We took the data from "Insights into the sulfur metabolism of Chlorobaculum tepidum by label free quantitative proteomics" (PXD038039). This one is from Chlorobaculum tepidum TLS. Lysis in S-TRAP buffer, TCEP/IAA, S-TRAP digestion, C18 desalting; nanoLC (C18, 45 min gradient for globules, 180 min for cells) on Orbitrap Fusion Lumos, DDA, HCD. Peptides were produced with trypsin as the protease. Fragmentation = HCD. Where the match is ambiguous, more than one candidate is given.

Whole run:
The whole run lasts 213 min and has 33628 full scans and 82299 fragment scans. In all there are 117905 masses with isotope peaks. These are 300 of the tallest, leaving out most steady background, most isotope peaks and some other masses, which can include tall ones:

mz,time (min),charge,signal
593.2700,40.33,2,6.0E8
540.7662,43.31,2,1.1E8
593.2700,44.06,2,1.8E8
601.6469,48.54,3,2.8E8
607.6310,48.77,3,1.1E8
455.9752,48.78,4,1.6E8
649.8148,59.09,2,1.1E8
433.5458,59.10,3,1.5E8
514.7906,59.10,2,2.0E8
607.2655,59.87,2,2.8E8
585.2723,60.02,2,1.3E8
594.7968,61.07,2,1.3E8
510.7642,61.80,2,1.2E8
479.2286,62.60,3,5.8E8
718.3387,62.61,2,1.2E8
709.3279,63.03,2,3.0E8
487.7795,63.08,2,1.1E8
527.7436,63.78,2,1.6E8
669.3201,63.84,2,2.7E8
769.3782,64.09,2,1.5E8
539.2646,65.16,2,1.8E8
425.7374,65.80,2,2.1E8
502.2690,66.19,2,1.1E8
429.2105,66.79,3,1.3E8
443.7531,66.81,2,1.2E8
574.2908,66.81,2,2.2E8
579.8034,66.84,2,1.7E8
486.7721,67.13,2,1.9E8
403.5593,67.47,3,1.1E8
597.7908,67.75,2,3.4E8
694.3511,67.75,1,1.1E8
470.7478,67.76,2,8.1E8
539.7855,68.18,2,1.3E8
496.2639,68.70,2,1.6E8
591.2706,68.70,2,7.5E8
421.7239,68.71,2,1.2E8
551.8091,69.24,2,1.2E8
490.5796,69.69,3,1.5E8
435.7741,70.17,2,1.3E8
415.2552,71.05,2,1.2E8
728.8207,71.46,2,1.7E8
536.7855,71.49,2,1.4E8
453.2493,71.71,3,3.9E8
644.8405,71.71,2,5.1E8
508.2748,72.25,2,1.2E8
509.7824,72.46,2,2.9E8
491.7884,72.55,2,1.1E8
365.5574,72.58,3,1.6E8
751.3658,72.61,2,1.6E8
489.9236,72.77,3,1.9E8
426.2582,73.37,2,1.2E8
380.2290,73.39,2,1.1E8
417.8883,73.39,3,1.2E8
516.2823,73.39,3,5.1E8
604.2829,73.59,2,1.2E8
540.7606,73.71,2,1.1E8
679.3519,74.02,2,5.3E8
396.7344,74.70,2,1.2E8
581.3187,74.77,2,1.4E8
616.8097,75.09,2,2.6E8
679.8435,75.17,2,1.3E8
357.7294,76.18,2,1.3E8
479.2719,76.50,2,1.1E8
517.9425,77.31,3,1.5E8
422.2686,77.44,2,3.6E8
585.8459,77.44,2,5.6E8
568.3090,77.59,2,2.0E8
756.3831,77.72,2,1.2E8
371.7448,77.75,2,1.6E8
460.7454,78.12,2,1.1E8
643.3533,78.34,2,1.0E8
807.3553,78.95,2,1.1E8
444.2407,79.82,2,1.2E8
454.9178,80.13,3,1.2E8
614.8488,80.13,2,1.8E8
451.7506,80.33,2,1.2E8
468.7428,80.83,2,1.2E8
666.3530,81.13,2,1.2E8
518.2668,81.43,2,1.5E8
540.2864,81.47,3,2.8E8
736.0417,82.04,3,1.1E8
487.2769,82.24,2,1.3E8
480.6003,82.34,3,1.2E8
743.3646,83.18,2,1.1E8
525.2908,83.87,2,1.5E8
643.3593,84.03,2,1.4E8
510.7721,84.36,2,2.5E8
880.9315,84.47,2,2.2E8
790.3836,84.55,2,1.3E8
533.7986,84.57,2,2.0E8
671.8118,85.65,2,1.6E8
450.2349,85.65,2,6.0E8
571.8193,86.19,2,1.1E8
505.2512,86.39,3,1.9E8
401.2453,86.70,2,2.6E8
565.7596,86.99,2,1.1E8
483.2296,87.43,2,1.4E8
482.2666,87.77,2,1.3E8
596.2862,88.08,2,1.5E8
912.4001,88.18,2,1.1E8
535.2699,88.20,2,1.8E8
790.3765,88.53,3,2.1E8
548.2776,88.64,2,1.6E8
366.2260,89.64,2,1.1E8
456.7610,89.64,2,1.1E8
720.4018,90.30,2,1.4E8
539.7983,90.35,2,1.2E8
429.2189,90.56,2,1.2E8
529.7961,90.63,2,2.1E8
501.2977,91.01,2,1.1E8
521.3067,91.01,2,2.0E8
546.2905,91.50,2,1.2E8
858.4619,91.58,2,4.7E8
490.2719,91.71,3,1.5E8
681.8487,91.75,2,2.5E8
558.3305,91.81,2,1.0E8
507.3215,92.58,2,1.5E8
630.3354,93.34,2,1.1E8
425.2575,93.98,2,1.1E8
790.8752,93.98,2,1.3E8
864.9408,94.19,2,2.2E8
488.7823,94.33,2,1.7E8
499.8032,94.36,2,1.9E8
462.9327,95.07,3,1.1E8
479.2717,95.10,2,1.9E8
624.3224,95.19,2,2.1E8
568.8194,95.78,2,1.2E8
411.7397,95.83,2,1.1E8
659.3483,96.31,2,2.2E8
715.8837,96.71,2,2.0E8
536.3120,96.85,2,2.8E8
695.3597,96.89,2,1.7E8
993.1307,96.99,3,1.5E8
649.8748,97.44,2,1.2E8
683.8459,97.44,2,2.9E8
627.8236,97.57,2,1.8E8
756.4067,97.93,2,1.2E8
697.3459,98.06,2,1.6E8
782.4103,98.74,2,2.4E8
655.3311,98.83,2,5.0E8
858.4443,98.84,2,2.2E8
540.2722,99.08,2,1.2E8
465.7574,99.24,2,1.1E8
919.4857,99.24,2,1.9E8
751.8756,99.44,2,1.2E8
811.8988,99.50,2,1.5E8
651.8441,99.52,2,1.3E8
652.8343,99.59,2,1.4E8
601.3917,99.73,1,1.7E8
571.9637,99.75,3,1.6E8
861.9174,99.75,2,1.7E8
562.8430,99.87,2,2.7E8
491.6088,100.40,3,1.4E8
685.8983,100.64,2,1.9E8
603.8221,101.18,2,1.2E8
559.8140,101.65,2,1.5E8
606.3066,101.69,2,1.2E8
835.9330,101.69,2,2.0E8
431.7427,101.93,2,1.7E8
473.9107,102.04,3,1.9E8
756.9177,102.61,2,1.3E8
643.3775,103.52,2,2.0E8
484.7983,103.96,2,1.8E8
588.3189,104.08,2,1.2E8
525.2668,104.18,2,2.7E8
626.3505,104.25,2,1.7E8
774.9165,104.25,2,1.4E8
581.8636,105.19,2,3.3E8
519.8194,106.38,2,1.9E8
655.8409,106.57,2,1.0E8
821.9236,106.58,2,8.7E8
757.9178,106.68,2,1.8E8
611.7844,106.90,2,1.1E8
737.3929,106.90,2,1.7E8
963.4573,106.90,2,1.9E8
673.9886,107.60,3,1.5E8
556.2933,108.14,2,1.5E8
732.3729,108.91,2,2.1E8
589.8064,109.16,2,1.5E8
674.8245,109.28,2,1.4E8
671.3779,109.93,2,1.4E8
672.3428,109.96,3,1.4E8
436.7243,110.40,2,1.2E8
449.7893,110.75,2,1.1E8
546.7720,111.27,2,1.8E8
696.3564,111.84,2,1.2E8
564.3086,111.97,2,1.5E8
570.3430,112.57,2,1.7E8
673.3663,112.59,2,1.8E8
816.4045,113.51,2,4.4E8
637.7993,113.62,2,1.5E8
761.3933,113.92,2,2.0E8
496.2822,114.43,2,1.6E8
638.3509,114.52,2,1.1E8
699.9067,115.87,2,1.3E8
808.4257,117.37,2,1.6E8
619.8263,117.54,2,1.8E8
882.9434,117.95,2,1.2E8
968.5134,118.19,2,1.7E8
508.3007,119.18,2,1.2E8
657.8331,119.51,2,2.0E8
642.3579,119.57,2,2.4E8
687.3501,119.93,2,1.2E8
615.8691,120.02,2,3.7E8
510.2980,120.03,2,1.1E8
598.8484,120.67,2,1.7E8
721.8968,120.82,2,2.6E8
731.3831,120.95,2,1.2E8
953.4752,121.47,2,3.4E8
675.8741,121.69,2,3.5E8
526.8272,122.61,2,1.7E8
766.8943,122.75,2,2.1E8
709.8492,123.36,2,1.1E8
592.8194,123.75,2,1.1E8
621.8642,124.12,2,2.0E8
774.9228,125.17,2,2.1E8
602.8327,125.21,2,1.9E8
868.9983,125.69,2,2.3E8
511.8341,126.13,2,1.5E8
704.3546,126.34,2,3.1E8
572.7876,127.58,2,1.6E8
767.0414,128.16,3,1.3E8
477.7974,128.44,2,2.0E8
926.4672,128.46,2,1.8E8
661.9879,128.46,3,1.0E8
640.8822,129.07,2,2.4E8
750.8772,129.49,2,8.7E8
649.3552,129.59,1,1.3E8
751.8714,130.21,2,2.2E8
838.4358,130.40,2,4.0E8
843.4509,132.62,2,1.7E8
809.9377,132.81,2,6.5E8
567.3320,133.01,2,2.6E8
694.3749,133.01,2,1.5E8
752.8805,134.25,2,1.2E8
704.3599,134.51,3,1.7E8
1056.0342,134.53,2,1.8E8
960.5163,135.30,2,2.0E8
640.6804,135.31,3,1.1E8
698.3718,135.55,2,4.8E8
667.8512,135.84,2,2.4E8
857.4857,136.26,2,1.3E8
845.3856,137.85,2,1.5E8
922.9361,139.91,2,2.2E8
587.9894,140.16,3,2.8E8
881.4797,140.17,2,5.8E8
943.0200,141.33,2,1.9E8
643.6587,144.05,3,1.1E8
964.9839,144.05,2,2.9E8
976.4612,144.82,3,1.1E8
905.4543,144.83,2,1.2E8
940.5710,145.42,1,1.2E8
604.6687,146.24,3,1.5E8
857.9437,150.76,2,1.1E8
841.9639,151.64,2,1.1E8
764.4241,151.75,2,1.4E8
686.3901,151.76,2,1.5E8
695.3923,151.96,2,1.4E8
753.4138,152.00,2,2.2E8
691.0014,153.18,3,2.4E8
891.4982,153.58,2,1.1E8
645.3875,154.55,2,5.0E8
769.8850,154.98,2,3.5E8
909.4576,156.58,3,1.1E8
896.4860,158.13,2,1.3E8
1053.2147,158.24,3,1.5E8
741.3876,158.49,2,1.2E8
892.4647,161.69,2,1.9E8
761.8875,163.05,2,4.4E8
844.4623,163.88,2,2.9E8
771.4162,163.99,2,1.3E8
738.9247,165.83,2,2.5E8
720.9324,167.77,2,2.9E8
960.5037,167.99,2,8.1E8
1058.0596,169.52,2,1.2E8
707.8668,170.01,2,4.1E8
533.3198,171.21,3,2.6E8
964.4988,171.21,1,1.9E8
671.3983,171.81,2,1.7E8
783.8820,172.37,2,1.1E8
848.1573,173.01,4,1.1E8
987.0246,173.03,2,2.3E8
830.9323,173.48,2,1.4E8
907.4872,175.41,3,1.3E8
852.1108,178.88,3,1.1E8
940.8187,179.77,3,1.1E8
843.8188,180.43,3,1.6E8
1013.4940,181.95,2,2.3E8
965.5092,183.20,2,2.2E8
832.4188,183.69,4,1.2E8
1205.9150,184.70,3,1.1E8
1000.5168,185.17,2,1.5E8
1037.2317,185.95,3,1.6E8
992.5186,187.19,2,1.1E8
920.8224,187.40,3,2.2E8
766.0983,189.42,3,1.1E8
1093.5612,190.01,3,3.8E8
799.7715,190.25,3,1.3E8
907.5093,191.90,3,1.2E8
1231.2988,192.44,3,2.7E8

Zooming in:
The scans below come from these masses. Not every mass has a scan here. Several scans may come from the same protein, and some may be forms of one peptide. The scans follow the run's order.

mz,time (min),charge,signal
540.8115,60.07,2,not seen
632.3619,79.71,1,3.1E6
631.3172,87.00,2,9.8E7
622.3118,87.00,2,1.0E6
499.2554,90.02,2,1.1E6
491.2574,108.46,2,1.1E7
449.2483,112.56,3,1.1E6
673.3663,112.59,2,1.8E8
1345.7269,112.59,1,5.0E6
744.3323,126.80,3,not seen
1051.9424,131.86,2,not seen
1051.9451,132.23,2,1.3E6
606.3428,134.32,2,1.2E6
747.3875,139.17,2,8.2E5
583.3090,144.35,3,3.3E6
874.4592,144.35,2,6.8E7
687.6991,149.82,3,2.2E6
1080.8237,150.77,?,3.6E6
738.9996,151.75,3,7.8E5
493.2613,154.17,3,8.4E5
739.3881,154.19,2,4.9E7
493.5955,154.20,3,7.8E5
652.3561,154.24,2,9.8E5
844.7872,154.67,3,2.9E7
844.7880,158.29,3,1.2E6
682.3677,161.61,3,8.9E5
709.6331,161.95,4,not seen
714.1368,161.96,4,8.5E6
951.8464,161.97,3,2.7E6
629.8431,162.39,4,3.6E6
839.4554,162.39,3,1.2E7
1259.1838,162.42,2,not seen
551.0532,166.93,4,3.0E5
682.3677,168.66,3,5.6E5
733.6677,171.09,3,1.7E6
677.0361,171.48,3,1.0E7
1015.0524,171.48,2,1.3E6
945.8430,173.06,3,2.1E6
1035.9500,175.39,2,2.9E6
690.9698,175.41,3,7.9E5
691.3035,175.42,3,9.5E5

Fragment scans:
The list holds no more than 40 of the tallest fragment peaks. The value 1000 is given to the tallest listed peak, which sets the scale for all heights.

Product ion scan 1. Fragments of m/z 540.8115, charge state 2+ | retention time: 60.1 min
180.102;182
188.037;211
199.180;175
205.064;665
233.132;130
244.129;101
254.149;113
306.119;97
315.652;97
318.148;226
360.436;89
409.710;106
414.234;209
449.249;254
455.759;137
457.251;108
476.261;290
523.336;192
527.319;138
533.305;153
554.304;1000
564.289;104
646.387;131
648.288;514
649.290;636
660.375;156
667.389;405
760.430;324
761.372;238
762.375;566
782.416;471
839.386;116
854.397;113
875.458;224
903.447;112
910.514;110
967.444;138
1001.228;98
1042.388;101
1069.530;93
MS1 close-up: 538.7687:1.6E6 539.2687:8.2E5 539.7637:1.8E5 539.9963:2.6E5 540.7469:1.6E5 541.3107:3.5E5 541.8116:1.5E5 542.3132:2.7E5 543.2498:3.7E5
Peak labels: 457.251 y_4, 554.304 y_5, 667.389 y_6, 782.416 y_7, 910.514 y_8, 455.759 y_8++, 414.234 b_4, 527.319 b_5
Proposed peptide: GLKDLPPNAR - 0.99

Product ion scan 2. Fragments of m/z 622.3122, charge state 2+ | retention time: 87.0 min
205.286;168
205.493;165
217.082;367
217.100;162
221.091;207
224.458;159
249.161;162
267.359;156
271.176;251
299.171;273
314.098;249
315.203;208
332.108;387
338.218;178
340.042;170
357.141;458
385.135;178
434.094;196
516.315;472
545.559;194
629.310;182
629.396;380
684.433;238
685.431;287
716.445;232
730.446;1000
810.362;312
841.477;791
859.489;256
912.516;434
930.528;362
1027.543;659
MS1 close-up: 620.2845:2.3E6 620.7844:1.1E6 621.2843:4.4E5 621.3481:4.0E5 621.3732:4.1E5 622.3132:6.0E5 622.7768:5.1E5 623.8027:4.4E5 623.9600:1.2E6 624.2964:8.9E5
Peak labels: 516.315 y_4, 629.396 y_5, 315.203 y_5++, 730.446 y_6, 841.477 y_7, 912.516 y_8, 1027.543 y_9, 217.082 b_2, 332.108 b_3, 314.098 b_3-H2O, 385.135 b_4-H2O
Proposed peptide: TDDAE[Dehydrated]TIEIVR - 0.60 or TDD[Dehydrated]AETIEIVR - 0.20
These differ only in where the modification sits.

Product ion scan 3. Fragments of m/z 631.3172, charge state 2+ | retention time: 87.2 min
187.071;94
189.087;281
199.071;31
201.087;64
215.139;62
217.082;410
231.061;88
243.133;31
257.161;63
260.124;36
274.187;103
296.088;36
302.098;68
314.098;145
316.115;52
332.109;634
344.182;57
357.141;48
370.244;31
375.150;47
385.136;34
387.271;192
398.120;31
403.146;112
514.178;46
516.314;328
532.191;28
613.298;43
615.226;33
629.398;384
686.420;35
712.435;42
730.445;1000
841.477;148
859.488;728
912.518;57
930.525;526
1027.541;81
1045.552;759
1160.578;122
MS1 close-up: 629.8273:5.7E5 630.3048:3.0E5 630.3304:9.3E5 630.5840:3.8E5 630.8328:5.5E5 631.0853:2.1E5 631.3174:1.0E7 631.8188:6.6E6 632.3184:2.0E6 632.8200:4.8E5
Peak labels: 274.187 y_2, 387.271 y_3, 516.314 y_4, 629.398 y_5, 730.445 y_6, 859.488 y_7, 930.525 y_8, 1045.552 y_9, 1160.578 y_10, 217.082 b_2, 332.109 b_3, 403.146 b_4, 532.191 b_5, 257.161 y_2-NH3, 370.244 y_3-NH3, 712.435 y_6-H2O, 841.477 y_7-H2O, 912.518 y_8-H2O, 1027.541 y_9-H2O, 199.071 b_2-H2O, 314.098 b_3-H2O, 385.136 b_4-H2O, 514.178 b_5-H2O, 615.226 b_6-H2O, 189.087 a_2, 375.150 a_4, 187.071 int DA, 201.087 int AE, 215.139 int TI, 231.061 int DD, 243.133 int IE, 302.098 int DDA, 316.115 int DAE, 344.182 int ETI
Proposed peptide: TDDAETIEIVR - 0.99

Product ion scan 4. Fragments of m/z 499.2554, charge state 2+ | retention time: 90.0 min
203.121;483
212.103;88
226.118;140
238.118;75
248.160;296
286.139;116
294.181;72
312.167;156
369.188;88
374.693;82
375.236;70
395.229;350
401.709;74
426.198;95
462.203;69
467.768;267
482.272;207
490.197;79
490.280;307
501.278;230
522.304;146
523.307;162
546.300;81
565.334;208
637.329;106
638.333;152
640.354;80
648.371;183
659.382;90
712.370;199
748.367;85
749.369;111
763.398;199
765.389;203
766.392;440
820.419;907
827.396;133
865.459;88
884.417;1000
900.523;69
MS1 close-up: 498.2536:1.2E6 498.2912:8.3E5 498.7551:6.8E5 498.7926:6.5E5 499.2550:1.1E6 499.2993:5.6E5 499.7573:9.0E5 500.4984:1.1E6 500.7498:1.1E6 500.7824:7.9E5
Peak labels: 248.160 y_2, 395.229 y_3, 565.334 y_5, 712.370 y_6, 827.396 y_7, 884.417 y_8, 286.139 b_3, 490.197 b_5, 648.371 y_6-CH4SO, 763.398 y_7-CH4SO, 820.419 y_8-CH4SO, 426.198 b_5-CH4SO, 462.203 a_5
Proposed peptide: IGDM[Oxidation]GLFTK - 0.99
Looks chimeric with: MVQDFSLR [z=2] - 375.236 y_3, 522.304 y_4, 637.329 y_5, 765.389 y_6

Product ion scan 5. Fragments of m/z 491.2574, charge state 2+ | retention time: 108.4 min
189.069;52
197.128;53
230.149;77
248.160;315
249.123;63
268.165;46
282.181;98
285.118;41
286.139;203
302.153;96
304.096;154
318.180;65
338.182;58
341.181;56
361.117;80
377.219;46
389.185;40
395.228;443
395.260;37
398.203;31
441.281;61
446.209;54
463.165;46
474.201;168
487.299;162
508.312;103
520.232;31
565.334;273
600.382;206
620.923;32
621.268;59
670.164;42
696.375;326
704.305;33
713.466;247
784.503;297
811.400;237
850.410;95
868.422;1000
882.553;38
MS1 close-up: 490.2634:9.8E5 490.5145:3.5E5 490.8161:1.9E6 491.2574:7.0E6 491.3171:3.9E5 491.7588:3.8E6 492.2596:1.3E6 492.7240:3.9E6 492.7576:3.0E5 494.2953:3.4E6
Against scan 4, this peptide measures about 16.00 Da lighter. The peaks in common include scan 4's b_3, y_2, y_3 and y_5. Moved by the same mass: scan 4's b_5 to 474.201, y_6 to 696.375, y_7 to 811.400, y_8 to 868.422.
Peak labels: 248.160 y_2, 395.228 y_3, 508.312 y_4, 565.334 y_5, 696.375 y_6, 811.400 y_7, 868.422 y_8, 286.139 b_3, 474.201 b_5, 230.149 y_2-H2O, 377.219 y_3-H2O, 850.410 y_8-H2O, 446.209 a_5, 189.069 int MG, 249.123 int FT, 302.153 int MGL, 304.096 int GDM, 318.180 int GLF, 361.117 int GDMG
Proposed peptide: IGDMGLFTK - 0.99

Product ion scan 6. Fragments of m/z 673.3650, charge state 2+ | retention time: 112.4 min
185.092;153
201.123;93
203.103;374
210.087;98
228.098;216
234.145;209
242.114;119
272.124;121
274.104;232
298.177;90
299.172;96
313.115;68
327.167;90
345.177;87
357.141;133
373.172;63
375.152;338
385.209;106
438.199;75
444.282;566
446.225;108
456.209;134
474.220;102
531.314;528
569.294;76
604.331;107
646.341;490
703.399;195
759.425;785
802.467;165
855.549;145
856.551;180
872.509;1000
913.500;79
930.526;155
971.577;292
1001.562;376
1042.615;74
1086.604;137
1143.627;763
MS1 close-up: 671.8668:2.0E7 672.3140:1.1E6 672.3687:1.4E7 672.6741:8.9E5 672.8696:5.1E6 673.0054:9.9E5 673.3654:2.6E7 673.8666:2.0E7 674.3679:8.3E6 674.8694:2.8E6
Peak labels: 234.145 y_2, 444.282 y_4, 531.314 y_5, 646.341 y_6, 759.425 y_7, 872.509 y_8, 971.577 y_9, 1086.604 y_10, 1143.627 y_11, 203.103 b_2, 375.152 b_4, 474.220 b_5, 185.092 b_2-H2O, 242.114 b_3-H2O, 357.141 b_4-H2O, 456.209 b_5-H2O, 569.294 b_6-H2O, 446.225 a_5, 201.123 int LS, 272.124 int GDV, 274.104 int TGD, 298.177 int SPL, 373.172 int TGDV, 385.209 int GDVL
Proposed peptide: TTGDVLLDSPLSK - 0.99

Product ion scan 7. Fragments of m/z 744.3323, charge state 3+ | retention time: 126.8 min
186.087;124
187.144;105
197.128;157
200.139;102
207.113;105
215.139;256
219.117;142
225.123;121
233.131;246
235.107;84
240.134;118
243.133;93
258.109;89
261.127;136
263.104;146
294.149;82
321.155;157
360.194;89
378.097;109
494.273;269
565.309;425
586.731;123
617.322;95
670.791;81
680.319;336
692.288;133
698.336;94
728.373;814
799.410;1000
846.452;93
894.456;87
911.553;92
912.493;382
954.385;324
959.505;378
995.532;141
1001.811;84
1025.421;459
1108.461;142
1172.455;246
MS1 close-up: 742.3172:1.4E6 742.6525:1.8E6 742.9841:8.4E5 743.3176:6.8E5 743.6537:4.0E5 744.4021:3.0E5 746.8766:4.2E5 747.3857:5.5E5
Peak labels: 494.273 y_4, 565.309 y_5, 728.373 y_6, 799.410 y_7, 912.493 y_8, 692.288 b_6, 954.385 b_8, 1025.421 b_9, 1172.455 b_10, 586.731 b_10++, 321.155 y_2-NH3, 995.532 y_9-CH4SO, 1108.461 b_10-CH4SO, 207.113 int AY-CO, 233.131 int M[Oxidation]L-CO, 235.107 int AY, 261.127 int M[Oxidation]L, 263.104 int FD
Proposed peptide: KFDDGEFDAM[Oxidation]M[Oxidation]LAYAGVYR - 0.99

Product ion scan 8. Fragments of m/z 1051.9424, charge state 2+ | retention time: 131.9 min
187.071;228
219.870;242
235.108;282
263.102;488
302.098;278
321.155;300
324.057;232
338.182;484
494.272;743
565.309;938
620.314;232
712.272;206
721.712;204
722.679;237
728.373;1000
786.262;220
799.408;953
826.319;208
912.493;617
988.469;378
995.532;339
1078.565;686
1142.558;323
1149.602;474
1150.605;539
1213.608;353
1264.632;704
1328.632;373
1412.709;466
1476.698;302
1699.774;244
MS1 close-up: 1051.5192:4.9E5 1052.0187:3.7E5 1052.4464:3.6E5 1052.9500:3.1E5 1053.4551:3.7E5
Relative to scan 7, this peptide measures about 128.10 Da lighter. Shared peaks include scan 7's y_4, y_5, y_6, y_7 and y_8.
Peak labels: 338.182 y_2, 494.272 y_4, 565.309 y_5, 728.373 y_6, 799.408 y_7, 912.493 y_8, 263.102 b_2, 321.155 y_2-NH3, 995.532 y_9-CH4SO, 1142.558 y_10-CH4SO, 1213.608 y_11-CH4SO, 1328.632 y_12-CH4SO, 235.108 a_2, 187.071 int GE, 302.098 int DGE
Proposed peptide: FDDGEFDAM[Oxidation]M[Oxidation]LAYAGVYR - 0.90

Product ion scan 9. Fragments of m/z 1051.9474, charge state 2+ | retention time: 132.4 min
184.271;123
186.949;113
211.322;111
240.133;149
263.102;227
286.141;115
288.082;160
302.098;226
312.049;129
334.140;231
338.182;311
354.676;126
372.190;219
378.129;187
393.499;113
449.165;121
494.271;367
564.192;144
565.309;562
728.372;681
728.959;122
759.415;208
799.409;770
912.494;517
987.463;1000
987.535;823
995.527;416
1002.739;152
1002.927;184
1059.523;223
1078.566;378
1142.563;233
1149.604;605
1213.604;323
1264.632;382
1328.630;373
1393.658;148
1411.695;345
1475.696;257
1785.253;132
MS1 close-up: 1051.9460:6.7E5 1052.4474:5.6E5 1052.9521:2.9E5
Same precursor as scan 8. The peaks in common include scan 8's b_2, y_2, y_4, y_5, y_6, y_7 and y_8.
Peak labels: 338.182 y_2, 494.271 y_4, 565.309 y_5, 728.372 y_6, 799.409 y_7, 912.494 y_8, 1059.523 y_9, 263.102 b_2, 378.129 b_3, 564.192 b_5, 995.527 y_9-CH4SO, 1142.563 y_10-CH4SO, 1213.604 y_11-CH4SO, 1328.630 y_12-CH4SO, 1475.696 y_13-CH4SO, 288.082 int DDG, 302.098 int DGE, 334.140 int GEF, 449.165 int DGEF
Proposed peptide: FDDGEFDAM[Oxidation]M[Oxidation]LAYAGVYR - 0.99

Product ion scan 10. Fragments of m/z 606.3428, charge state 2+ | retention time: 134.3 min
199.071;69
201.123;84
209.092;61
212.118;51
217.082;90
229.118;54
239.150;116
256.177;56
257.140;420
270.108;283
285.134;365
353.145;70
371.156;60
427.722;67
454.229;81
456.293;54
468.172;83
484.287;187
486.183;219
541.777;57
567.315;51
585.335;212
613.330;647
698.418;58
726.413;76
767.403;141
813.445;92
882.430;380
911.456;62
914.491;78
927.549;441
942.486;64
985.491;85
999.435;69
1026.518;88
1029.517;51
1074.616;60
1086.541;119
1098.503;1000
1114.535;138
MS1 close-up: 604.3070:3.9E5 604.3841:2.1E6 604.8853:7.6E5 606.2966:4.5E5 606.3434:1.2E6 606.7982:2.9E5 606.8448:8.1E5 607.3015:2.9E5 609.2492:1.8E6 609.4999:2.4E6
Peak labels: 927.549 y_8, 1074.616 y_9, 285.134 b_2, 257.140 a_2
Proposed peptide: HFPELNITLK - 0.60

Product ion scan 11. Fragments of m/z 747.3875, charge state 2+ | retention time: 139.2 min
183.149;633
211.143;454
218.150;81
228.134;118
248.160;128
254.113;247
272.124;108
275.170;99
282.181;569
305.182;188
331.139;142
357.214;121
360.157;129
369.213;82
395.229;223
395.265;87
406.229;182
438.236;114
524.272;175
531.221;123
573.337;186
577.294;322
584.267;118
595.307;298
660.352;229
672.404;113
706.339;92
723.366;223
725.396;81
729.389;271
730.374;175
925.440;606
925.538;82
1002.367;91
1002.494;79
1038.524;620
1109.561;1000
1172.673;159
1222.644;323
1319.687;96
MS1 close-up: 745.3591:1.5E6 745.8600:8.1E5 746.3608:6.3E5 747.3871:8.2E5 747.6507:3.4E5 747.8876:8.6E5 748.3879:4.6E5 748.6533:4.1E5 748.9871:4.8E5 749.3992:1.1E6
Peak labels: 248.160 y_2, 395.229 y_3, 524.272 y_4, 595.307 y_5, 723.366 y_6, 925.440 y_7, 1038.524 y_8, 1109.561 y_9, 1222.644 y_10, 1319.687 y_11, 660.352 y_11++, 272.124 b_3, 577.294 y_5-H2O, 706.339 y_6-NH3, 254.113 b_3-H2O, 438.236 b_5-H2O, 183.149 int PL-CO, 211.143 int PL, 282.181 int PLA, 331.139 int W[Oxidation]Q, 369.213 int SPLA, 395.265 int PLAL, 531.221 int W[Oxidation]QAE, 725.396 int PLALW[Oxidation]Q
Proposed peptide: SSPLALW[Oxidation]QAEFTK - 0.90

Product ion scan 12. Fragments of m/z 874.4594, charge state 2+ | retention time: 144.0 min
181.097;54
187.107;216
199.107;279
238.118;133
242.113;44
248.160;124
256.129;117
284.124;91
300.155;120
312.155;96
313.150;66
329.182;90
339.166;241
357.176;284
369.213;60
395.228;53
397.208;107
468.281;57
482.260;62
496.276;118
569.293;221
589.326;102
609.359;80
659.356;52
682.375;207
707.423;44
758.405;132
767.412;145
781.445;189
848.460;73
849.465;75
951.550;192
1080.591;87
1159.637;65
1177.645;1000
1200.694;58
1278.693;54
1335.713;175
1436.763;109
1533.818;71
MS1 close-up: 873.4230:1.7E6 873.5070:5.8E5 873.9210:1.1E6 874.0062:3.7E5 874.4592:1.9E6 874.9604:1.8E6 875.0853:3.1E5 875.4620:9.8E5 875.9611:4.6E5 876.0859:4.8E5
Peak labels: 248.160 y_2, 395.228 y_3, 482.260 y_4, 569.293 y_5, 682.375 y_6, 781.445 y_7, 951.550 y_9, 1080.591 y_10, 1177.645 y_11, 589.326 y_11++, 1278.693 y_12, 1335.713 y_13, 1436.763 y_14, 1533.818 y_15, 767.412 y_15++, 312.155 b_3, 1159.637 y_11-H2O, 659.356 y_13-H2O++, 758.405 y_15-H2O++, 187.107 a_2, 181.097 int PT-H2O, 199.107 int PT, 238.118 int PTG-H2O, 256.129 int PTG, 284.124 int PEG, 300.155 int EGL, 357.176 int PTGT, 397.208 int PEGL, 496.276 int PEGLV, 609.359 int PEGLVI
Proposed peptide: DVPTGTPEGLVISSFTK - 0.99

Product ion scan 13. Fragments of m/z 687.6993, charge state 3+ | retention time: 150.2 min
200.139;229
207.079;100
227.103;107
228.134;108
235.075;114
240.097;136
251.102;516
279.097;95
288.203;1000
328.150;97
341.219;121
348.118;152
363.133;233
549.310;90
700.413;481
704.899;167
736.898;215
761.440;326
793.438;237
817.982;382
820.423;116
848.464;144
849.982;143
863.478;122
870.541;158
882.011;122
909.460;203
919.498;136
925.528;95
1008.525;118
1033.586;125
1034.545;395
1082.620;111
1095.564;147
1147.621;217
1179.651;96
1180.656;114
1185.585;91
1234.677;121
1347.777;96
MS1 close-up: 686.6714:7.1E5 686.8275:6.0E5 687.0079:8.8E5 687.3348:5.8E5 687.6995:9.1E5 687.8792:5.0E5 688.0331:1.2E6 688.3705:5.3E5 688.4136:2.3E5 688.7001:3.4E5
Peak labels: 288.203 y_2, 870.541 y_7, 1082.620 y_9, 736.898 y_12++, 793.438 y_13++, 849.982 y_14++, 235.075 b_2, 363.133 b_3, 704.899 y_12-CH4SO++, 761.440 y_13-CH4SO++, 817.982 y_14-CH4SO++, 207.079 a_2
Proposed peptide: M[Oxidation]SQLLSM[Oxidation]RPDLQILDIR - 0.90

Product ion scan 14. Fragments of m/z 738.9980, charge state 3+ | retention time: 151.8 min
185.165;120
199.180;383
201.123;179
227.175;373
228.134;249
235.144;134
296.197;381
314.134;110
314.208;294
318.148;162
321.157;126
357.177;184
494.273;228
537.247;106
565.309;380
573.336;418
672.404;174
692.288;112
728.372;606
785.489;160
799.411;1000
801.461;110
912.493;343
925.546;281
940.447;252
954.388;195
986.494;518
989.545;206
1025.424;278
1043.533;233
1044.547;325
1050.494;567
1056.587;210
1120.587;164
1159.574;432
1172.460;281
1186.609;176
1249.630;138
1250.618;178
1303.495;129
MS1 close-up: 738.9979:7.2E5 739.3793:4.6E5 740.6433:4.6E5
Against scan 7, the neutral mass is about 16.00 Da lighter. Recurring here: scan 7's b_8, b_9, b_10, y_4, y_5, y_6, y_7 and y_8.
Peak labels: 494.273 y_4, 565.309 y_5, 728.372 y_6, 799.411 y_7, 912.493 y_8, 1043.533 y_9, 692.288 b_6, 954.388 b_8, 1025.424 b_9, 1172.460 b_10, 1303.495 b_11, 321.157 y_2-NH3, 228.134 int AGV
Proposed peptide: KFDDGEFDAM[Oxidation]MLAYAGVYR - 0.98

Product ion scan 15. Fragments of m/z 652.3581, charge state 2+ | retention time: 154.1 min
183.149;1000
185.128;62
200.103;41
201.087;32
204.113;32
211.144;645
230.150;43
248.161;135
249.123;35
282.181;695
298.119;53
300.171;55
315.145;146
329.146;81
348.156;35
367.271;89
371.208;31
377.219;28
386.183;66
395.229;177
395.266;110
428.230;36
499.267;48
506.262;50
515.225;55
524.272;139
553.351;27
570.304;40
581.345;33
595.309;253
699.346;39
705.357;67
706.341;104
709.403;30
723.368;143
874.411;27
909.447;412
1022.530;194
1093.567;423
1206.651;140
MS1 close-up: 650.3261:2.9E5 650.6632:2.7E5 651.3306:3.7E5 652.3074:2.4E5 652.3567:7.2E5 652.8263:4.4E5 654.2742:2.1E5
Relative to scan 11, this peptide measures about 190.06 Da lighter. Recurring here: that scan's y_2, y_3, y_4, y_5 and y_6.
Peak labels: 248.161 y_2, 395.229 y_3, 524.272 y_4, 595.309 y_5, 723.368 y_6, 909.447 y_7, 1022.530 y_8, 1093.567 y_9, 1206.651 y_10, 211.144 b_2, 282.181 b_3, 395.266 b_4, 581.345 b_5, 709.403 b_6, 230.150 y_2-H2O, 377.219 y_3-H2O, 506.262 y_4-H2O, 705.357 y_6-H2O, 706.341 y_6-NH3, 183.149 a_2, 367.271 a_4, 553.351 a_5, 185.128 int LA, 200.103 int QA, 201.087 int AE, 249.123 int FT, 300.171 int LW, 315.145 int WQ, 329.146 int QAE, 348.156 int AEF, 371.208 int ALW, 386.183 int WQA, 428.230 int LWQ, 499.267 int ALWQ, 515.225 int WQAE
Proposed peptide: PLALWQAEFTK - 0.99

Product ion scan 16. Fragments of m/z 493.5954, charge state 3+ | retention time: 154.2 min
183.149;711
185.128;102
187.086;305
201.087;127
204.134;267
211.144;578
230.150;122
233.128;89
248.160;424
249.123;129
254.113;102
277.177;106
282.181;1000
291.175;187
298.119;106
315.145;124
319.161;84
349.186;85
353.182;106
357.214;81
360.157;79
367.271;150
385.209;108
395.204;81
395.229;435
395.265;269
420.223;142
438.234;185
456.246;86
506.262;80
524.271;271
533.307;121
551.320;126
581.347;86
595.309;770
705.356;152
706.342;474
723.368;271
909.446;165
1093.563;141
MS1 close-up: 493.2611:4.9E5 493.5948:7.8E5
Peak labels: 248.160 y_2, 395.229 y_3, 524.271 y_4, 595.309 y_5, 723.368 y_6, 909.446 y_7, 1093.563 y_9, 385.209 b_4, 456.246 b_5, 230.150 y_2-H2O, 506.262 y_4-H2O, 705.356 y_6-H2O, 706.342 y_6-NH3, 353.182 y_6-H2O++, 254.113 b_3-H2O, 438.234 b_5-H2O, 551.320 b_6-H2O, 357.214 a_4, 183.149 int PL-CO, 185.128 int LA, 201.087 int AE, 211.144 int PL, 249.123 int FT, 282.181 int PLA, 315.145 int WQ, 395.265 int PLAL, 581.347 int PLALW
Proposed peptide: SSPLALWQAEFTK selected as M+1 - 0.99

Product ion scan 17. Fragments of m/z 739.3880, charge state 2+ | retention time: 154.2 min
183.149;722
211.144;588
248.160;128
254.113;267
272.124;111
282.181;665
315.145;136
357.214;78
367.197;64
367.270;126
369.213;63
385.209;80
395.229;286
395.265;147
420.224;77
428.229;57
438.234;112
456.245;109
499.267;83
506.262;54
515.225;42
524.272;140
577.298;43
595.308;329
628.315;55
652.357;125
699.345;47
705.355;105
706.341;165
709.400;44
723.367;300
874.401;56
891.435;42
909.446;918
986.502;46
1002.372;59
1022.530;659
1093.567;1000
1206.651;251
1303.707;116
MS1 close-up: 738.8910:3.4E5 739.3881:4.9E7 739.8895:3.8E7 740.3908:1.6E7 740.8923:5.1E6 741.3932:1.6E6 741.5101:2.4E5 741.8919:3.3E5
Against scan 11, this peptide measures about 16.00 Da lighter. Recurring here: that scan's b_3, y_2, y_3, y_4, y_5 and y_6. Moved by the same mass: scan 11's y_7 to 909.446, y_8 to 1022.530, y_9 to 1093.567, y_10 to 1206.651, y_11 to 1303.707.
Peak labels: 248.160 y_2, 395.229 y_3, 524.272 y_4, 595.308 y_5, 723.367 y_6, 909.446 y_7, 1022.530 y_8, 1093.567 y_9, 1206.651 y_10, 1303.707 y_11, 652.357 y_11++, 272.124 b_3, 385.209 b_4, 456.245 b_5, 506.262 y_4-H2O, 577.298 y_5-H2O, 705.355 y_6-H2O, 706.341 y_6-NH3, 891.435 y_7-H2O, 254.113 b_3-H2O, 367.197 b_4-H2O, 438.234 b_5-H2O, 357.214 a_4, 183.149 int PL-CO, 211.144 int PL, 282.181 int PLA, 315.145 int WQ, 369.213 int SPLA, 395.265 int PLAL, 428.229 int LWQ, 499.267 int ALWQ, 515.225 int WQAE, 709.400 int PLALWQ
Proposed peptide: SSPLALWQAEFTK - 0.99

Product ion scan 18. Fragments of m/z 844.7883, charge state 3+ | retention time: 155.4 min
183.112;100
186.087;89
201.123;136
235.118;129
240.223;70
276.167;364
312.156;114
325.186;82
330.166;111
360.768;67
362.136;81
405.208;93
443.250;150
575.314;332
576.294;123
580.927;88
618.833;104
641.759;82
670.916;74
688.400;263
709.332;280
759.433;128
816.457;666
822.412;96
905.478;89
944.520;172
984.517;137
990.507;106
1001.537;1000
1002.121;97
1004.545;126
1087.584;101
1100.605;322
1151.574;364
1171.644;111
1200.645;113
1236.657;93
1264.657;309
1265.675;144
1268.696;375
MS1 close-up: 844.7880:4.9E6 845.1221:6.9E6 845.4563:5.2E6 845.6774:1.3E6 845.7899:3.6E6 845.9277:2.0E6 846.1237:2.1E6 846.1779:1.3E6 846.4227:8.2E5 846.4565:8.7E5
Peak labels: 276.167 y_2, 405.208 y_3, 575.314 y_5, 688.400 y_6, 759.433 y_7, 816.457 y_8, 944.520 y_9, 1001.537 y_10, 1100.605 y_11, 1171.644 y_12, 1268.696 y_13, 201.123 b_2, 330.166 b_3, 443.250 b_4, 905.478 b_8, 1004.545 b_9, 1151.574 b_10, 576.294 b_10++, 1264.657 b_11, 984.517 y_10-NH3, 183.112 b_2-H2O, 312.156 b_3-H2O, 1087.584 b_10-CH4SO, 1236.657 a_11, 186.087 int GQ, 235.118 int PH, 325.186 int PAVG, 362.136 int DVM[Oxidation], 709.332 int PHDVM[Oxidation]L
Proposed peptide: ISEILPHDVM[Oxidation]LPAVGQGALGIETR - 0.99

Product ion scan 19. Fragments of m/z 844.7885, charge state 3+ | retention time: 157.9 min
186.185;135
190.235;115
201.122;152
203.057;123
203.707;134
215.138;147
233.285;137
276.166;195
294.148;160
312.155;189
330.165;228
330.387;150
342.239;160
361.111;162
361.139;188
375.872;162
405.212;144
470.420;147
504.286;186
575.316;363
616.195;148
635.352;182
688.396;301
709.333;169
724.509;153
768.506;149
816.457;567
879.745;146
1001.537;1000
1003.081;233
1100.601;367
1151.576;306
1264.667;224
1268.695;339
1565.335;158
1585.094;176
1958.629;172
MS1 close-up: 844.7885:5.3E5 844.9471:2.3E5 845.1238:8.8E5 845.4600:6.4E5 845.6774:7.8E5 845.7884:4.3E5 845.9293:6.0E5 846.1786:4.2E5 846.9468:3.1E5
Same precursor as scan 18, but 3 min later. Shared peaks include that scan's y_2, y_3, y_5, y_6, y_8, y_10, y_11 and y_13.
Peak labels: 276.166 y_2, 405.212 y_3, 575.316 y_5, 688.396 y_6, 816.457 y_8, 1001.537 y_10, 1100.601 y_11, 1268.695 y_13, 201.122 b_2, 330.165 b_3, 1151.576 b_10, 1264.667 b_11, 312.155 b_3-H2O, 709.333 int PHDVM[Oxidation]L
Proposed peptide: ISEILPHDVM[Oxidation]LPAVGQGALGIETR - 0.90

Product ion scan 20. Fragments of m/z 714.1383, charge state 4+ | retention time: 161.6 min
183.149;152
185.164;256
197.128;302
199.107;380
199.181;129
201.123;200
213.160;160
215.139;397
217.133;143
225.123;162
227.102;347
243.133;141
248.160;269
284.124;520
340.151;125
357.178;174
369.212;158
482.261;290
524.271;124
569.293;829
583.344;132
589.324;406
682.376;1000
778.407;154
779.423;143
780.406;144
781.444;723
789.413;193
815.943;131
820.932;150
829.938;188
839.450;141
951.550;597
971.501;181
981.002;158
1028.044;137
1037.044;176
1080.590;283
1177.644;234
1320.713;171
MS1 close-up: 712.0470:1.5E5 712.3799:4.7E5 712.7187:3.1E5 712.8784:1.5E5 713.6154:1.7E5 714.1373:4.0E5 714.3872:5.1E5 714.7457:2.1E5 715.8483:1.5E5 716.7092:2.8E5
Relative to scan 12, this peptide measures about 1105.62 Da heavier. Shared peaks include that scan's y_4, y_5, y_6, y_7, y_9, y_10, y_11 and y_11++.
Peak labels: 248.160 y_2, 482.261 y_4, 569.293 y_5, 682.376 y_6, 781.444 y_7, 951.550 y_9, 1080.590 y_10, 1177.644 y_11, 589.324 y_11++, 243.133 b_2, 778.407 b_7, 1320.713 b_12, 1037.044 b_20++, 225.123 b_2-H2O, 340.151 b_3-H2O, 524.271 b_5-H2O, 779.423 b_15-H2O++, 829.938 b_16-H2O++, 971.501 b_19-H2O++, 1028.044 b_20-H2O++, 215.139 a_2, 185.164 int LV-CO, 197.128 int VP, 199.107 int PT, 201.123 int SL, 213.160 int LV, 227.102 int PE, 284.124 int PEG, 357.178 int PTGT
Proposed peptide: EIDLAVHSLKDVPTGTPEGLVISSFTK - 0.90

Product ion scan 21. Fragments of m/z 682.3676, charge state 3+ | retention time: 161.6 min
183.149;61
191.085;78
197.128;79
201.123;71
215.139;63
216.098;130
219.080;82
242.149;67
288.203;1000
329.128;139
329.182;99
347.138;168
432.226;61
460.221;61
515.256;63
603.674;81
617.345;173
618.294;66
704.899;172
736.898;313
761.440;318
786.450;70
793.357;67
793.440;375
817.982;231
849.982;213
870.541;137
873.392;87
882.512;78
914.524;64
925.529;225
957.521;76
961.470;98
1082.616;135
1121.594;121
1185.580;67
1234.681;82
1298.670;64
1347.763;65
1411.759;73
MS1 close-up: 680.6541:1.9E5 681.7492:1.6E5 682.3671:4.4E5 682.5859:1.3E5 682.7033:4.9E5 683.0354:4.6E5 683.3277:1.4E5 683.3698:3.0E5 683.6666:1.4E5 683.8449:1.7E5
Compared with scan 13, the neutral mass is about 16.00 Da lighter. Shared peaks include that scan's y_2, y_7, y_9, y_12++, y_13++ and y_14++. Shifted by that mass: that scan's b_2 to 219.080, b_3 to 347.138.
Peak labels: 288.203 y_2, 870.541 y_7, 1082.616 y_9, 736.898 y_12++, 793.440 y_13++, 849.982 y_14++, 957.521 y_16++, 219.080 b_2, 347.138 b_3, 460.221 b_4, 704.899 y_12-CH4SO++, 761.440 y_13-CH4SO++, 817.982 y_14-CH4SO++, 925.529 y_16-CH4SO++, 329.128 b_3-H2O, 191.085 a_2, 432.226 a_4, 201.123 int LS, 216.098 int SQ, 242.149 int QL, 329.182 int SQL
Proposed peptide: MSQLLSM[Oxidation]RPDLQILDIR - 0.99

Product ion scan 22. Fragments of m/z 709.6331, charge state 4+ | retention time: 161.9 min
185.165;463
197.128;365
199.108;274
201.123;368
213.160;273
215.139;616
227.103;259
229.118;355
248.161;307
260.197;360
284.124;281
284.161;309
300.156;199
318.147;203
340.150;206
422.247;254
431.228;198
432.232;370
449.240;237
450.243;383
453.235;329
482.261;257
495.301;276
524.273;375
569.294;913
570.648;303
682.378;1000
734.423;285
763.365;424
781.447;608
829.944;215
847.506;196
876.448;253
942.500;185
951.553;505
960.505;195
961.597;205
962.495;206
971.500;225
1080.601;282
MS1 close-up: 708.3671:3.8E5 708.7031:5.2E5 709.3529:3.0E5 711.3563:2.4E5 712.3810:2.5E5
Against scan 20, this peptide measures about 18.02 Da lighter. Recurring here: that scan's y_2, y_4, y_5, y_6, y_7, y_9 and y_10.
Peak labels: 248.161 y_2, 482.261 y_4, 569.294 y_5, 682.378 y_6, 781.447 y_7, 951.553 y_9, 1080.601 y_10, 340.150 b_3, 453.235 b_4, 524.273 b_5, 829.944 b_16++, 971.500 b_19++, 942.500 b_9-H2O, 962.495 b_19-H2O++, 197.128 a_2, 185.165 int LV-CO, 199.108 int PT, 201.123 int SL, 213.160 int LV, 227.103 int PE, 229.118 int ID, 284.124 int PEG, 300.156 int DLA
Proposed peptide: [Glu->pyro-Glu]-EIDLAVHSLKDVPTGTPEGLVISSFTK - 0.65

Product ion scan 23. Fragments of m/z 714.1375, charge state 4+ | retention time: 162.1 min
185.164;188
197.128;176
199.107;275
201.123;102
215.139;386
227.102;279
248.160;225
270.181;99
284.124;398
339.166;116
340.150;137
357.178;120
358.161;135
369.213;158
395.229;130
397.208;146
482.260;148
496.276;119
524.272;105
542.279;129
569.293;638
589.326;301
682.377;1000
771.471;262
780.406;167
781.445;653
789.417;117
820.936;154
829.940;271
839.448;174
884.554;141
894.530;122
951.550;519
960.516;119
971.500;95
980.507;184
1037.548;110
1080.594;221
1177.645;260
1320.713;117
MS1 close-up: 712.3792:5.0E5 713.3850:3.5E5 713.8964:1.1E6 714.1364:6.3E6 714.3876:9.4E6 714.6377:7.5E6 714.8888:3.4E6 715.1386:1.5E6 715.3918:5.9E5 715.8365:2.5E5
The same precursor as scan 20. Shared peaks include scan 20's y_4, y_5, y_6, y_7, y_9, y_10, y_11 and y_11++.
Peak labels: 248.160 y_2, 395.229 y_3, 482.260 y_4, 569.293 y_5, 682.377 y_6, 781.445 y_7, 894.530 y_8, 951.550 y_9, 1080.594 y_10, 1177.645 y_11, 589.326 y_11++, 358.161 b_3, 542.279 b_5, 1320.713 b_12, 980.507 b_19++, 340.150 b_3-H2O, 524.272 b_5-H2O, 960.516 b_9-H2O, 829.940 b_16-H2O++, 971.500 b_19-H2O++, 215.139 a_2, 197.128 int VP, 199.107 int PT, 201.123 int SL, 227.102 int PE, 270.181 int GLV, 284.124 int PEG, 357.178 int PTGT, 397.208 int PEGL, 496.276 int PEGLV
Proposed peptide: EIDLAVHSLKDVPTGTPEGLVISSFTK - 0.99

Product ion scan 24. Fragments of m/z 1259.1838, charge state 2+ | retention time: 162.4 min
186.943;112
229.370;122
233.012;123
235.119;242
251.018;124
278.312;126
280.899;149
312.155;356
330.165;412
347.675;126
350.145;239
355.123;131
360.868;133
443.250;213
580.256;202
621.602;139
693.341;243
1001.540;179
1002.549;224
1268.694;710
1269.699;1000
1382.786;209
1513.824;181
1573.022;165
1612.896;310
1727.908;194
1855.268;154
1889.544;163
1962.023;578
Peak labels: 1001.540 y_10, 1268.694 y_13, 330.165 b_3, 443.250 b_4, 312.155 b_3-H2O, 350.145 int PHD, 580.256 int PHDVM, 693.341 int PHDVML, 1002.549 y_10 iso1, 1269.699 y_13 iso1
Proposed peptide: ISEILPHDVMLPAVGQGALGIETR selected as M+1 - 0.35 or ISEILPHDVMLPAVGQ[Deamidated]GALGIETR - 0.25
The 1 Da shift has two readings: isotope or deamidation.

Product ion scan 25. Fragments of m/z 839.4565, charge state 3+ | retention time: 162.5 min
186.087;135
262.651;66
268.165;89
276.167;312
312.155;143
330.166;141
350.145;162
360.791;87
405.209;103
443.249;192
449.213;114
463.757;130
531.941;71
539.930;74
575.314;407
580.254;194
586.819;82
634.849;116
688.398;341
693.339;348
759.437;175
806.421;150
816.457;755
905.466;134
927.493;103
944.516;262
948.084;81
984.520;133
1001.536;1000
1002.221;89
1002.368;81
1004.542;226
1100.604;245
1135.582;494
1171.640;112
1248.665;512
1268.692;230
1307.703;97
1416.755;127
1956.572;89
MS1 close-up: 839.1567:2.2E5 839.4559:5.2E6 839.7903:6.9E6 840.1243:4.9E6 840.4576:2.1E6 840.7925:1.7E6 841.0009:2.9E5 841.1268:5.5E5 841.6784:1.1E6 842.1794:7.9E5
Against scan 18, the neutral mass is about 16.00 Da lighter. Shared peaks include scan 18's y_6, y_7, y_8, y_9, y_10, y_11, y_12 and y_13. Moved by the same mass: that scan's b_10 to 1135.582, b_11 to 1248.665.
Peak labels: 276.167 y_2, 405.209 y_3, 575.314 y_5, 688.398 y_6, 759.437 y_7, 816.457 y_8, 944.516 y_9, 1001.536 y_10, 1100.604 y_11, 1171.640 y_12, 1268.692 y_13, 634.849 y_13++, 330.166 b_3, 443.249 b_4, 905.466 b_8, 1004.542 b_9, 1135.582 b_10, 1248.665 b_11, 1416.755 b_13, 927.493 y_9-NH3, 463.757 y_9-H2O++, 312.155 b_3-H2O, 186.087 int GQ, 268.165 int PAV, 350.145 int PHD, 449.213 int PHDV, 580.254 int PHDVM, 693.339 int PHDVML
Proposed peptide: ISEILPHDVMLPAVGQGALGIETR - 0.99

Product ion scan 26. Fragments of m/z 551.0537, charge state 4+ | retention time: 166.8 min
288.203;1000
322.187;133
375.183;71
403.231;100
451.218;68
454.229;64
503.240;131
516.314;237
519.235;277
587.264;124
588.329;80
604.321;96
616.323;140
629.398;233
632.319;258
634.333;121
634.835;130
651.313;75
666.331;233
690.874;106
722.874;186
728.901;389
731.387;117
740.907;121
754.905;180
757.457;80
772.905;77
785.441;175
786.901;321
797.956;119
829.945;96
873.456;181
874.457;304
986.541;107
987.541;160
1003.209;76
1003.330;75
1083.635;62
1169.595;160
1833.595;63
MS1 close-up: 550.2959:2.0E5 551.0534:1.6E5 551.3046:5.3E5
Peak labels: 288.203 y_2, 403.231 y_3, 516.314 y_4, 629.398 y_5, 757.457 y_6, 728.901 y_12++, 785.441 y_13++, 519.235 b_4, 632.319 b_5, 666.331 b_11++, 722.874 b_12++, 786.901 b_13++, 604.321 a_5, 375.183 int SMR, 454.229 int PDLQ
Proposed peptide: RM[Oxidation]SQLLSMRPDLQILDIR - 0.98

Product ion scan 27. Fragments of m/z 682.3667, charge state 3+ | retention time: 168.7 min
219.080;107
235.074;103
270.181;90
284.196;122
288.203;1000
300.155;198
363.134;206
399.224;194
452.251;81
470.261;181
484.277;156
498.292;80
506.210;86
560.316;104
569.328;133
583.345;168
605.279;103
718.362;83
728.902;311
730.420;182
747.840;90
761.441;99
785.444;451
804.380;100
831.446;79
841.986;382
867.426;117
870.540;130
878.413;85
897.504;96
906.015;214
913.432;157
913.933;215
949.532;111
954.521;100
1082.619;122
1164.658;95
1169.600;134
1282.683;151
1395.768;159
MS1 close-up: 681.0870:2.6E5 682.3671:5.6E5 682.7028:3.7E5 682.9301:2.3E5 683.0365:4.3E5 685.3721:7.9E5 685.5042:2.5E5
The same precursor as scan 21, but 7 min later. A modification may sit on another residue here, which would move the fragments between the two sites. Recurring here: scan 21's y_2, y_7 and y_9.
Peak labels: 288.203 y_2, 870.540 y_7, 1082.619 y_9, 728.902 y_12++, 785.444 y_13++, 841.986 y_14++, 906.015 y_15++, 949.532 y_16++, 235.074 b_2, 363.134 b_3, 897.504 y_15-NH3++, 219.080 int SM, 470.261 int DLQI
Proposed peptide: M[Oxidation]SQLLSMRPDLQILDIR - 0.99
Looks chimeric with: FADKYELPFTLLVDDEK [z=3] - 506.210 y_4, 605.279 y_5, 718.362 y_6, 831.446 y_7, 867.426 b_7

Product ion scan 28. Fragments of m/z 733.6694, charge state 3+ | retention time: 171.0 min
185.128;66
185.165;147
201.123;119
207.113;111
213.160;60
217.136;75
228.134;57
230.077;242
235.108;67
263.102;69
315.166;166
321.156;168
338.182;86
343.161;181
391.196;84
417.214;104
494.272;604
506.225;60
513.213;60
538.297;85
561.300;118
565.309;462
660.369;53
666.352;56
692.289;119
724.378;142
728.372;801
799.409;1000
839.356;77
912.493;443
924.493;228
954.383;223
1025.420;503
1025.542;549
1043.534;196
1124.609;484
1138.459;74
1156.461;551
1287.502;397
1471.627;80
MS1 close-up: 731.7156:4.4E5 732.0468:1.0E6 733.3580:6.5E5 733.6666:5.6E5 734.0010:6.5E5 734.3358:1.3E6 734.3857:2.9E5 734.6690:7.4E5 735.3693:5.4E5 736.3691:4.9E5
Compared with scan 14, the neutral mass is about 15.99 Da lighter. Shared peaks include scan 14's b_8, b_9, y_4, y_5, y_6, y_7, y_8 and y_9. Shifted by that mass: scan 14's b_10 to 1156.461, b_11 to 1287.502.
Peak labels: 338.182 y_2, 494.272 y_4, 565.309 y_5, 728.372 y_6, 799.409 y_7, 912.493 y_8, 1043.534 y_9, 391.196 b_3, 506.225 b_4, 692.289 b_6, 839.356 b_7, 954.383 b_8, 1025.420 b_9, 513.213 b_9++, 1156.461 b_10, 1287.502 b_11, 1471.627 b_13, 321.156 y_2-NH3, 1138.459 b_10-H2O, 185.128 int LA, 207.113 int AY-CO, 228.134 int AGV, 235.108 int AY, 263.102 int FD
Proposed peptide: KFDDGEFDAMMLAYAGVYR - 0.99
Looks chimeric with: DGGIVTSLWSLYR [z=2] - 230.077 b_3, 343.161 b_4, 538.297 y_4, 724.378 y_5, 924.493 y_7, 1025.542 y_8, 1124.609 y_9

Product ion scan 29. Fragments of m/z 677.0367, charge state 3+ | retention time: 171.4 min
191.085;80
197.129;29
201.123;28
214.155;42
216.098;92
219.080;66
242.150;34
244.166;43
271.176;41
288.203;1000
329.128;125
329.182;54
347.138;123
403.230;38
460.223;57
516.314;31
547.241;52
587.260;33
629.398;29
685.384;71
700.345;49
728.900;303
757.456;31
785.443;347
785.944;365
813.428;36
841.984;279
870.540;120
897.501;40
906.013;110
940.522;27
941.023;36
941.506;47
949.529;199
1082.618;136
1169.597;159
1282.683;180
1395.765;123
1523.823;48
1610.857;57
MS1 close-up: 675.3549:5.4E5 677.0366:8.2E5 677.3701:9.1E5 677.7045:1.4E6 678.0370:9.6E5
Against scan 27, this peptide measures about 15.99 Da lighter. Recurring here: scan 27's y_2, y_7, y_9, y_12++, y_13++, y_14++, y_15++ and y_16++. Moved by the same mass: that scan's b_2 to 219.080, b_3 to 347.138.
Peak labels: 288.203 y_2, 403.230 y_3, 516.314 y_4, 629.398 y_5, 757.456 y_6, 870.540 y_7, 1082.618 y_9, 685.384 y_11++, 728.900 y_12++, 785.443 y_13++, 841.984 y_14++, 906.013 y_15++, 949.529 y_16++, 219.080 b_2, 347.138 b_3, 460.223 b_4, 271.176 y_2-NH3, 897.501 y_15-NH3++, 940.522 y_16-H2O++, 941.023 y_16-NH3++, 329.128 b_3-H2O, 191.085 a_2, 201.123 int LS, 214.155 int QL-CO, 216.098 int SQ, 242.150 int QL, 329.182 int SQL, 785.944 y_13++ iso1
Proposed peptide: MSQLLSMRPDLQILDIR - 0.99

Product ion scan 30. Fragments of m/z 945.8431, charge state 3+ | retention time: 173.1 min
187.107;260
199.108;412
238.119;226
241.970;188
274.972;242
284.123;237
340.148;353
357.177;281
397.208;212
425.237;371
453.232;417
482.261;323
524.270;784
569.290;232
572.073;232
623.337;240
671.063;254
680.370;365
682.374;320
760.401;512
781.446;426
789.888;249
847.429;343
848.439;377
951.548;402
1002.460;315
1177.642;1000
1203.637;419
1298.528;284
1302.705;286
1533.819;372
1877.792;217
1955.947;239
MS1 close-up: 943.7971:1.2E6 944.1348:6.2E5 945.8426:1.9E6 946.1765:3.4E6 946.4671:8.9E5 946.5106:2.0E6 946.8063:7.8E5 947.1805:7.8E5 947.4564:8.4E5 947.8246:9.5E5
Compared with scan 23, this peptide measures about 18.01 Da lighter. Shared peaks include that scan's y_4, y_5, y_6, y_7, y_9 and y_11. Shifted by that mass: that scan's b_3 to 340.148, b_5 to 524.270, b_12 to 1302.705.
Peak labels: 482.261 y_4, 569.290 y_5, 682.374 y_6, 781.446 y_7, 951.548 y_9, 1177.642 y_11, 1533.819 y_15, 340.148 b_3, 453.232 b_4, 524.270 b_5, 623.337 b_6, 760.401 b_7, 847.429 b_8, 1203.637 b_11, 1302.705 b_12, 425.237 a_4, 199.108 int PT, 284.123 int PEG, 357.177 int PTGT, 397.208 int PEGL
Proposed peptide: [Glu->pyro-Glu]-EIDLAVHSLKDVPTGTPEGLVISSFTK - 0.75

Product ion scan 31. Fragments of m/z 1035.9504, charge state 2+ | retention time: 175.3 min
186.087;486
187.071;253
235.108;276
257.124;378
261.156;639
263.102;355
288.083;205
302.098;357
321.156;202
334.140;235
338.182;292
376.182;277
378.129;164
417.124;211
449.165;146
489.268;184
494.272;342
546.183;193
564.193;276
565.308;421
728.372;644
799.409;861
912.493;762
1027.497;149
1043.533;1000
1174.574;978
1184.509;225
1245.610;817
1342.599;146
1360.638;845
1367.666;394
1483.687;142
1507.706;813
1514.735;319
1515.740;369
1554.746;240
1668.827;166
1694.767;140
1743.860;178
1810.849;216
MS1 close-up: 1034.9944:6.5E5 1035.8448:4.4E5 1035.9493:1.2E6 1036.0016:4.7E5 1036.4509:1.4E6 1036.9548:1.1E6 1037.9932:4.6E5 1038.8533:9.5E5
Relative to scan 8, this peptide measures about 31.98 Da lighter. Shared peaks include scan 8's b_2, y_2, y_4, y_5, y_6, y_7 and y_8.
Peak labels: 338.182 y_2, 494.272 y_4, 565.308 y_5, 728.372 y_6, 799.409 y_7, 912.493 y_8, 1043.533 y_9, 1174.574 y_10, 1245.610 y_11, 1360.638 y_12, 1507.706 y_13, 263.102 b_2, 378.129 b_3, 564.193 b_5, 321.156 y_2-NH3, 546.183 b_5-H2O, 235.108 a_2, 187.071 int GE, 288.083 int DDG, 302.098 int DGE, 334.140 int GEF, 417.124 int DDGE, 449.165 int DGEF
Proposed peptide: FDDGEFDAMMLAYAGVYR - 0.99

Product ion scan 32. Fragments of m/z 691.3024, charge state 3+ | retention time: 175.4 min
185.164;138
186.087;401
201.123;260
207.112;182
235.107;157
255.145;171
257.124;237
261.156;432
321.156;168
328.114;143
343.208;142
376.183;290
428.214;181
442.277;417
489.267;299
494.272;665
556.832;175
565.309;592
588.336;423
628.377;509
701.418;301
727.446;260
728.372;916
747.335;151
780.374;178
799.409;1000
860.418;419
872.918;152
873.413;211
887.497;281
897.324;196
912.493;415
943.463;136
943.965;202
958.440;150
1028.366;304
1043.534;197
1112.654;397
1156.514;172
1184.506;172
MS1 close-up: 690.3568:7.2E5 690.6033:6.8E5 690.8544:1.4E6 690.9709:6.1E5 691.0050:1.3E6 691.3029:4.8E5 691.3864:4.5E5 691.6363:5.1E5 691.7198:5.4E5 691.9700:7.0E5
Peak labels: 494.272 y_4, 565.309 y_5, 728.372 y_6, 799.409 y_7, 912.493 y_8, 1043.534 y_9, 897.324 b_8, 1028.366 b_9, 321.156 y_2-NH3, 235.107 a_2
Proposed peptide: FDDGEFDAMMLAYAGVYR selected as M+1 - 0.90

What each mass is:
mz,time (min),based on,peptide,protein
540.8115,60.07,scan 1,GLKDLPPNAR,hemC
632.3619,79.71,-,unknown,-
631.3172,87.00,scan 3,TDDAETIEIVR,hemC
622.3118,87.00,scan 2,TDDAE[Dehydrated]TIEIVR (site uncertain),hemC
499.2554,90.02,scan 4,IGDM[Oxidation]GLFTK,hemC
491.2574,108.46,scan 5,IGDMGLFTK,hemC
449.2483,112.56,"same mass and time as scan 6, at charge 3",TTGDVLLDSPLSK,hemC
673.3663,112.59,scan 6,TTGDVLLDSPLSK,hemC
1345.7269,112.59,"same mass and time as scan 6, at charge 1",TTGDVLLDSPLSK,hemC
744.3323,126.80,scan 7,KFDDGEFDAM[Oxidation]M[Oxidation]LAYAGVYR,hemC
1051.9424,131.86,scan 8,FDDGEFDAM[Oxidation]M[Oxidation]LAYAGVYR,hemC
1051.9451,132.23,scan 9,FDDGEFDAM[Oxidation]M[Oxidation]LAYAGVYR,hemC
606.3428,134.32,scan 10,HFPELNITLK (uncertain),"hemC, if the peptide is right"
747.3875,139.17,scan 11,SSPLALW[Oxidation]QAEFTK,hemC
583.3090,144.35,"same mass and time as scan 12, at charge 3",DVPTGTPEGLVISSFTK,hemC
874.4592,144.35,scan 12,DVPTGTPEGLVISSFTK,hemC
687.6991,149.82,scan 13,M[Oxidation]SQLLSM[Oxidation]RPDLQILDIR,hemC
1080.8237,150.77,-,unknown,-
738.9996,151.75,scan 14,KFDDGEFDAM[Oxidation]MLAYAGVYR,hemC
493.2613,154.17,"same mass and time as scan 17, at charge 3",SSPLALWQAEFTK,hemC
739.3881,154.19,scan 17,SSPLALWQAEFTK,hemC
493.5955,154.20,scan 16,SSPLALWQAEFTK selected as M+1,hemC
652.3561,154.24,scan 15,PLALWQAEFTK,hemC
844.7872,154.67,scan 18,ISEILPHDVM[Oxidation]LPAVGQGALGIETR,hemC
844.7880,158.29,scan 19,ISEILPHDVM[Oxidation]LPAVGQGALGIETR,hemC
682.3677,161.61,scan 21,MSQLLSM[Oxidation]RPDLQILDIR,hemC
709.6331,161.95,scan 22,[Glu->pyro-Glu]-EIDLAVHSLKDVPTGTPEGLVISSFTK (uncertain),"hemC, if the peptide is right"
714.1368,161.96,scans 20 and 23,EIDLAVHSLKDVPTGTPEGLVISSFTK,hemC
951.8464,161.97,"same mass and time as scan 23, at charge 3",EIDLAVHSLKDVPTGTPEGLVISSFTK,hemC
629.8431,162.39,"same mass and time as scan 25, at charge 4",ISEILPHDVMLPAVGQGALGIETR,hemC
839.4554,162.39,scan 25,ISEILPHDVMLPAVGQGALGIETR,hemC
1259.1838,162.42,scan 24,ISEILPHDVMLPAVGQGALGIETR selected as M+1 (only a guess),"hemC, if the peptide is right"
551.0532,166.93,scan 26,RM[Oxidation]SQLLSMRPDLQILDIR,hemC
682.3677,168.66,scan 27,M[Oxidation]SQLLSMRPDLQILDIR,hemC
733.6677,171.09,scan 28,KFDDGEFDAMMLAYAGVYR,hemC
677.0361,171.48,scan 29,MSQLLSMRPDLQILDIR,hemC
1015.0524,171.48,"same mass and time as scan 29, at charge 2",MSQLLSMRPDLQILDIR,hemC
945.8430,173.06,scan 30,[Glu->pyro-Glu]-EIDLAVHSLKDVPTGTPEGLVISSFTK (uncertain),"hemC, if the peptide is right"
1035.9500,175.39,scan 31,FDDGEFDAMMLAYAGVYR,hemC
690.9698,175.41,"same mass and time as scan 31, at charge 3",FDDGEFDAMMLAYAGVYR,hemC
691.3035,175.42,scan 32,FDDGEFDAMMLAYAGVYR selected as M+1,hemC

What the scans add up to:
- Scans 1, 2, 3, 4, 5, 6, 7, 8, 9, 11, 12, 13, 14, 15, 16, 17, 18, 19, 20, 21, 23, 25, 26, 27, 28, 29, 31 and 32: 13 peptides of Porphobilinogen deaminase (hemC, Q8KCJ4). These scans cover residues 11-23, 42-63, 73-99, 114-123, 131-148, 157-175 and 182-216 of its 312 residues. Scans 10, 22, 24 and 30 may belong here too.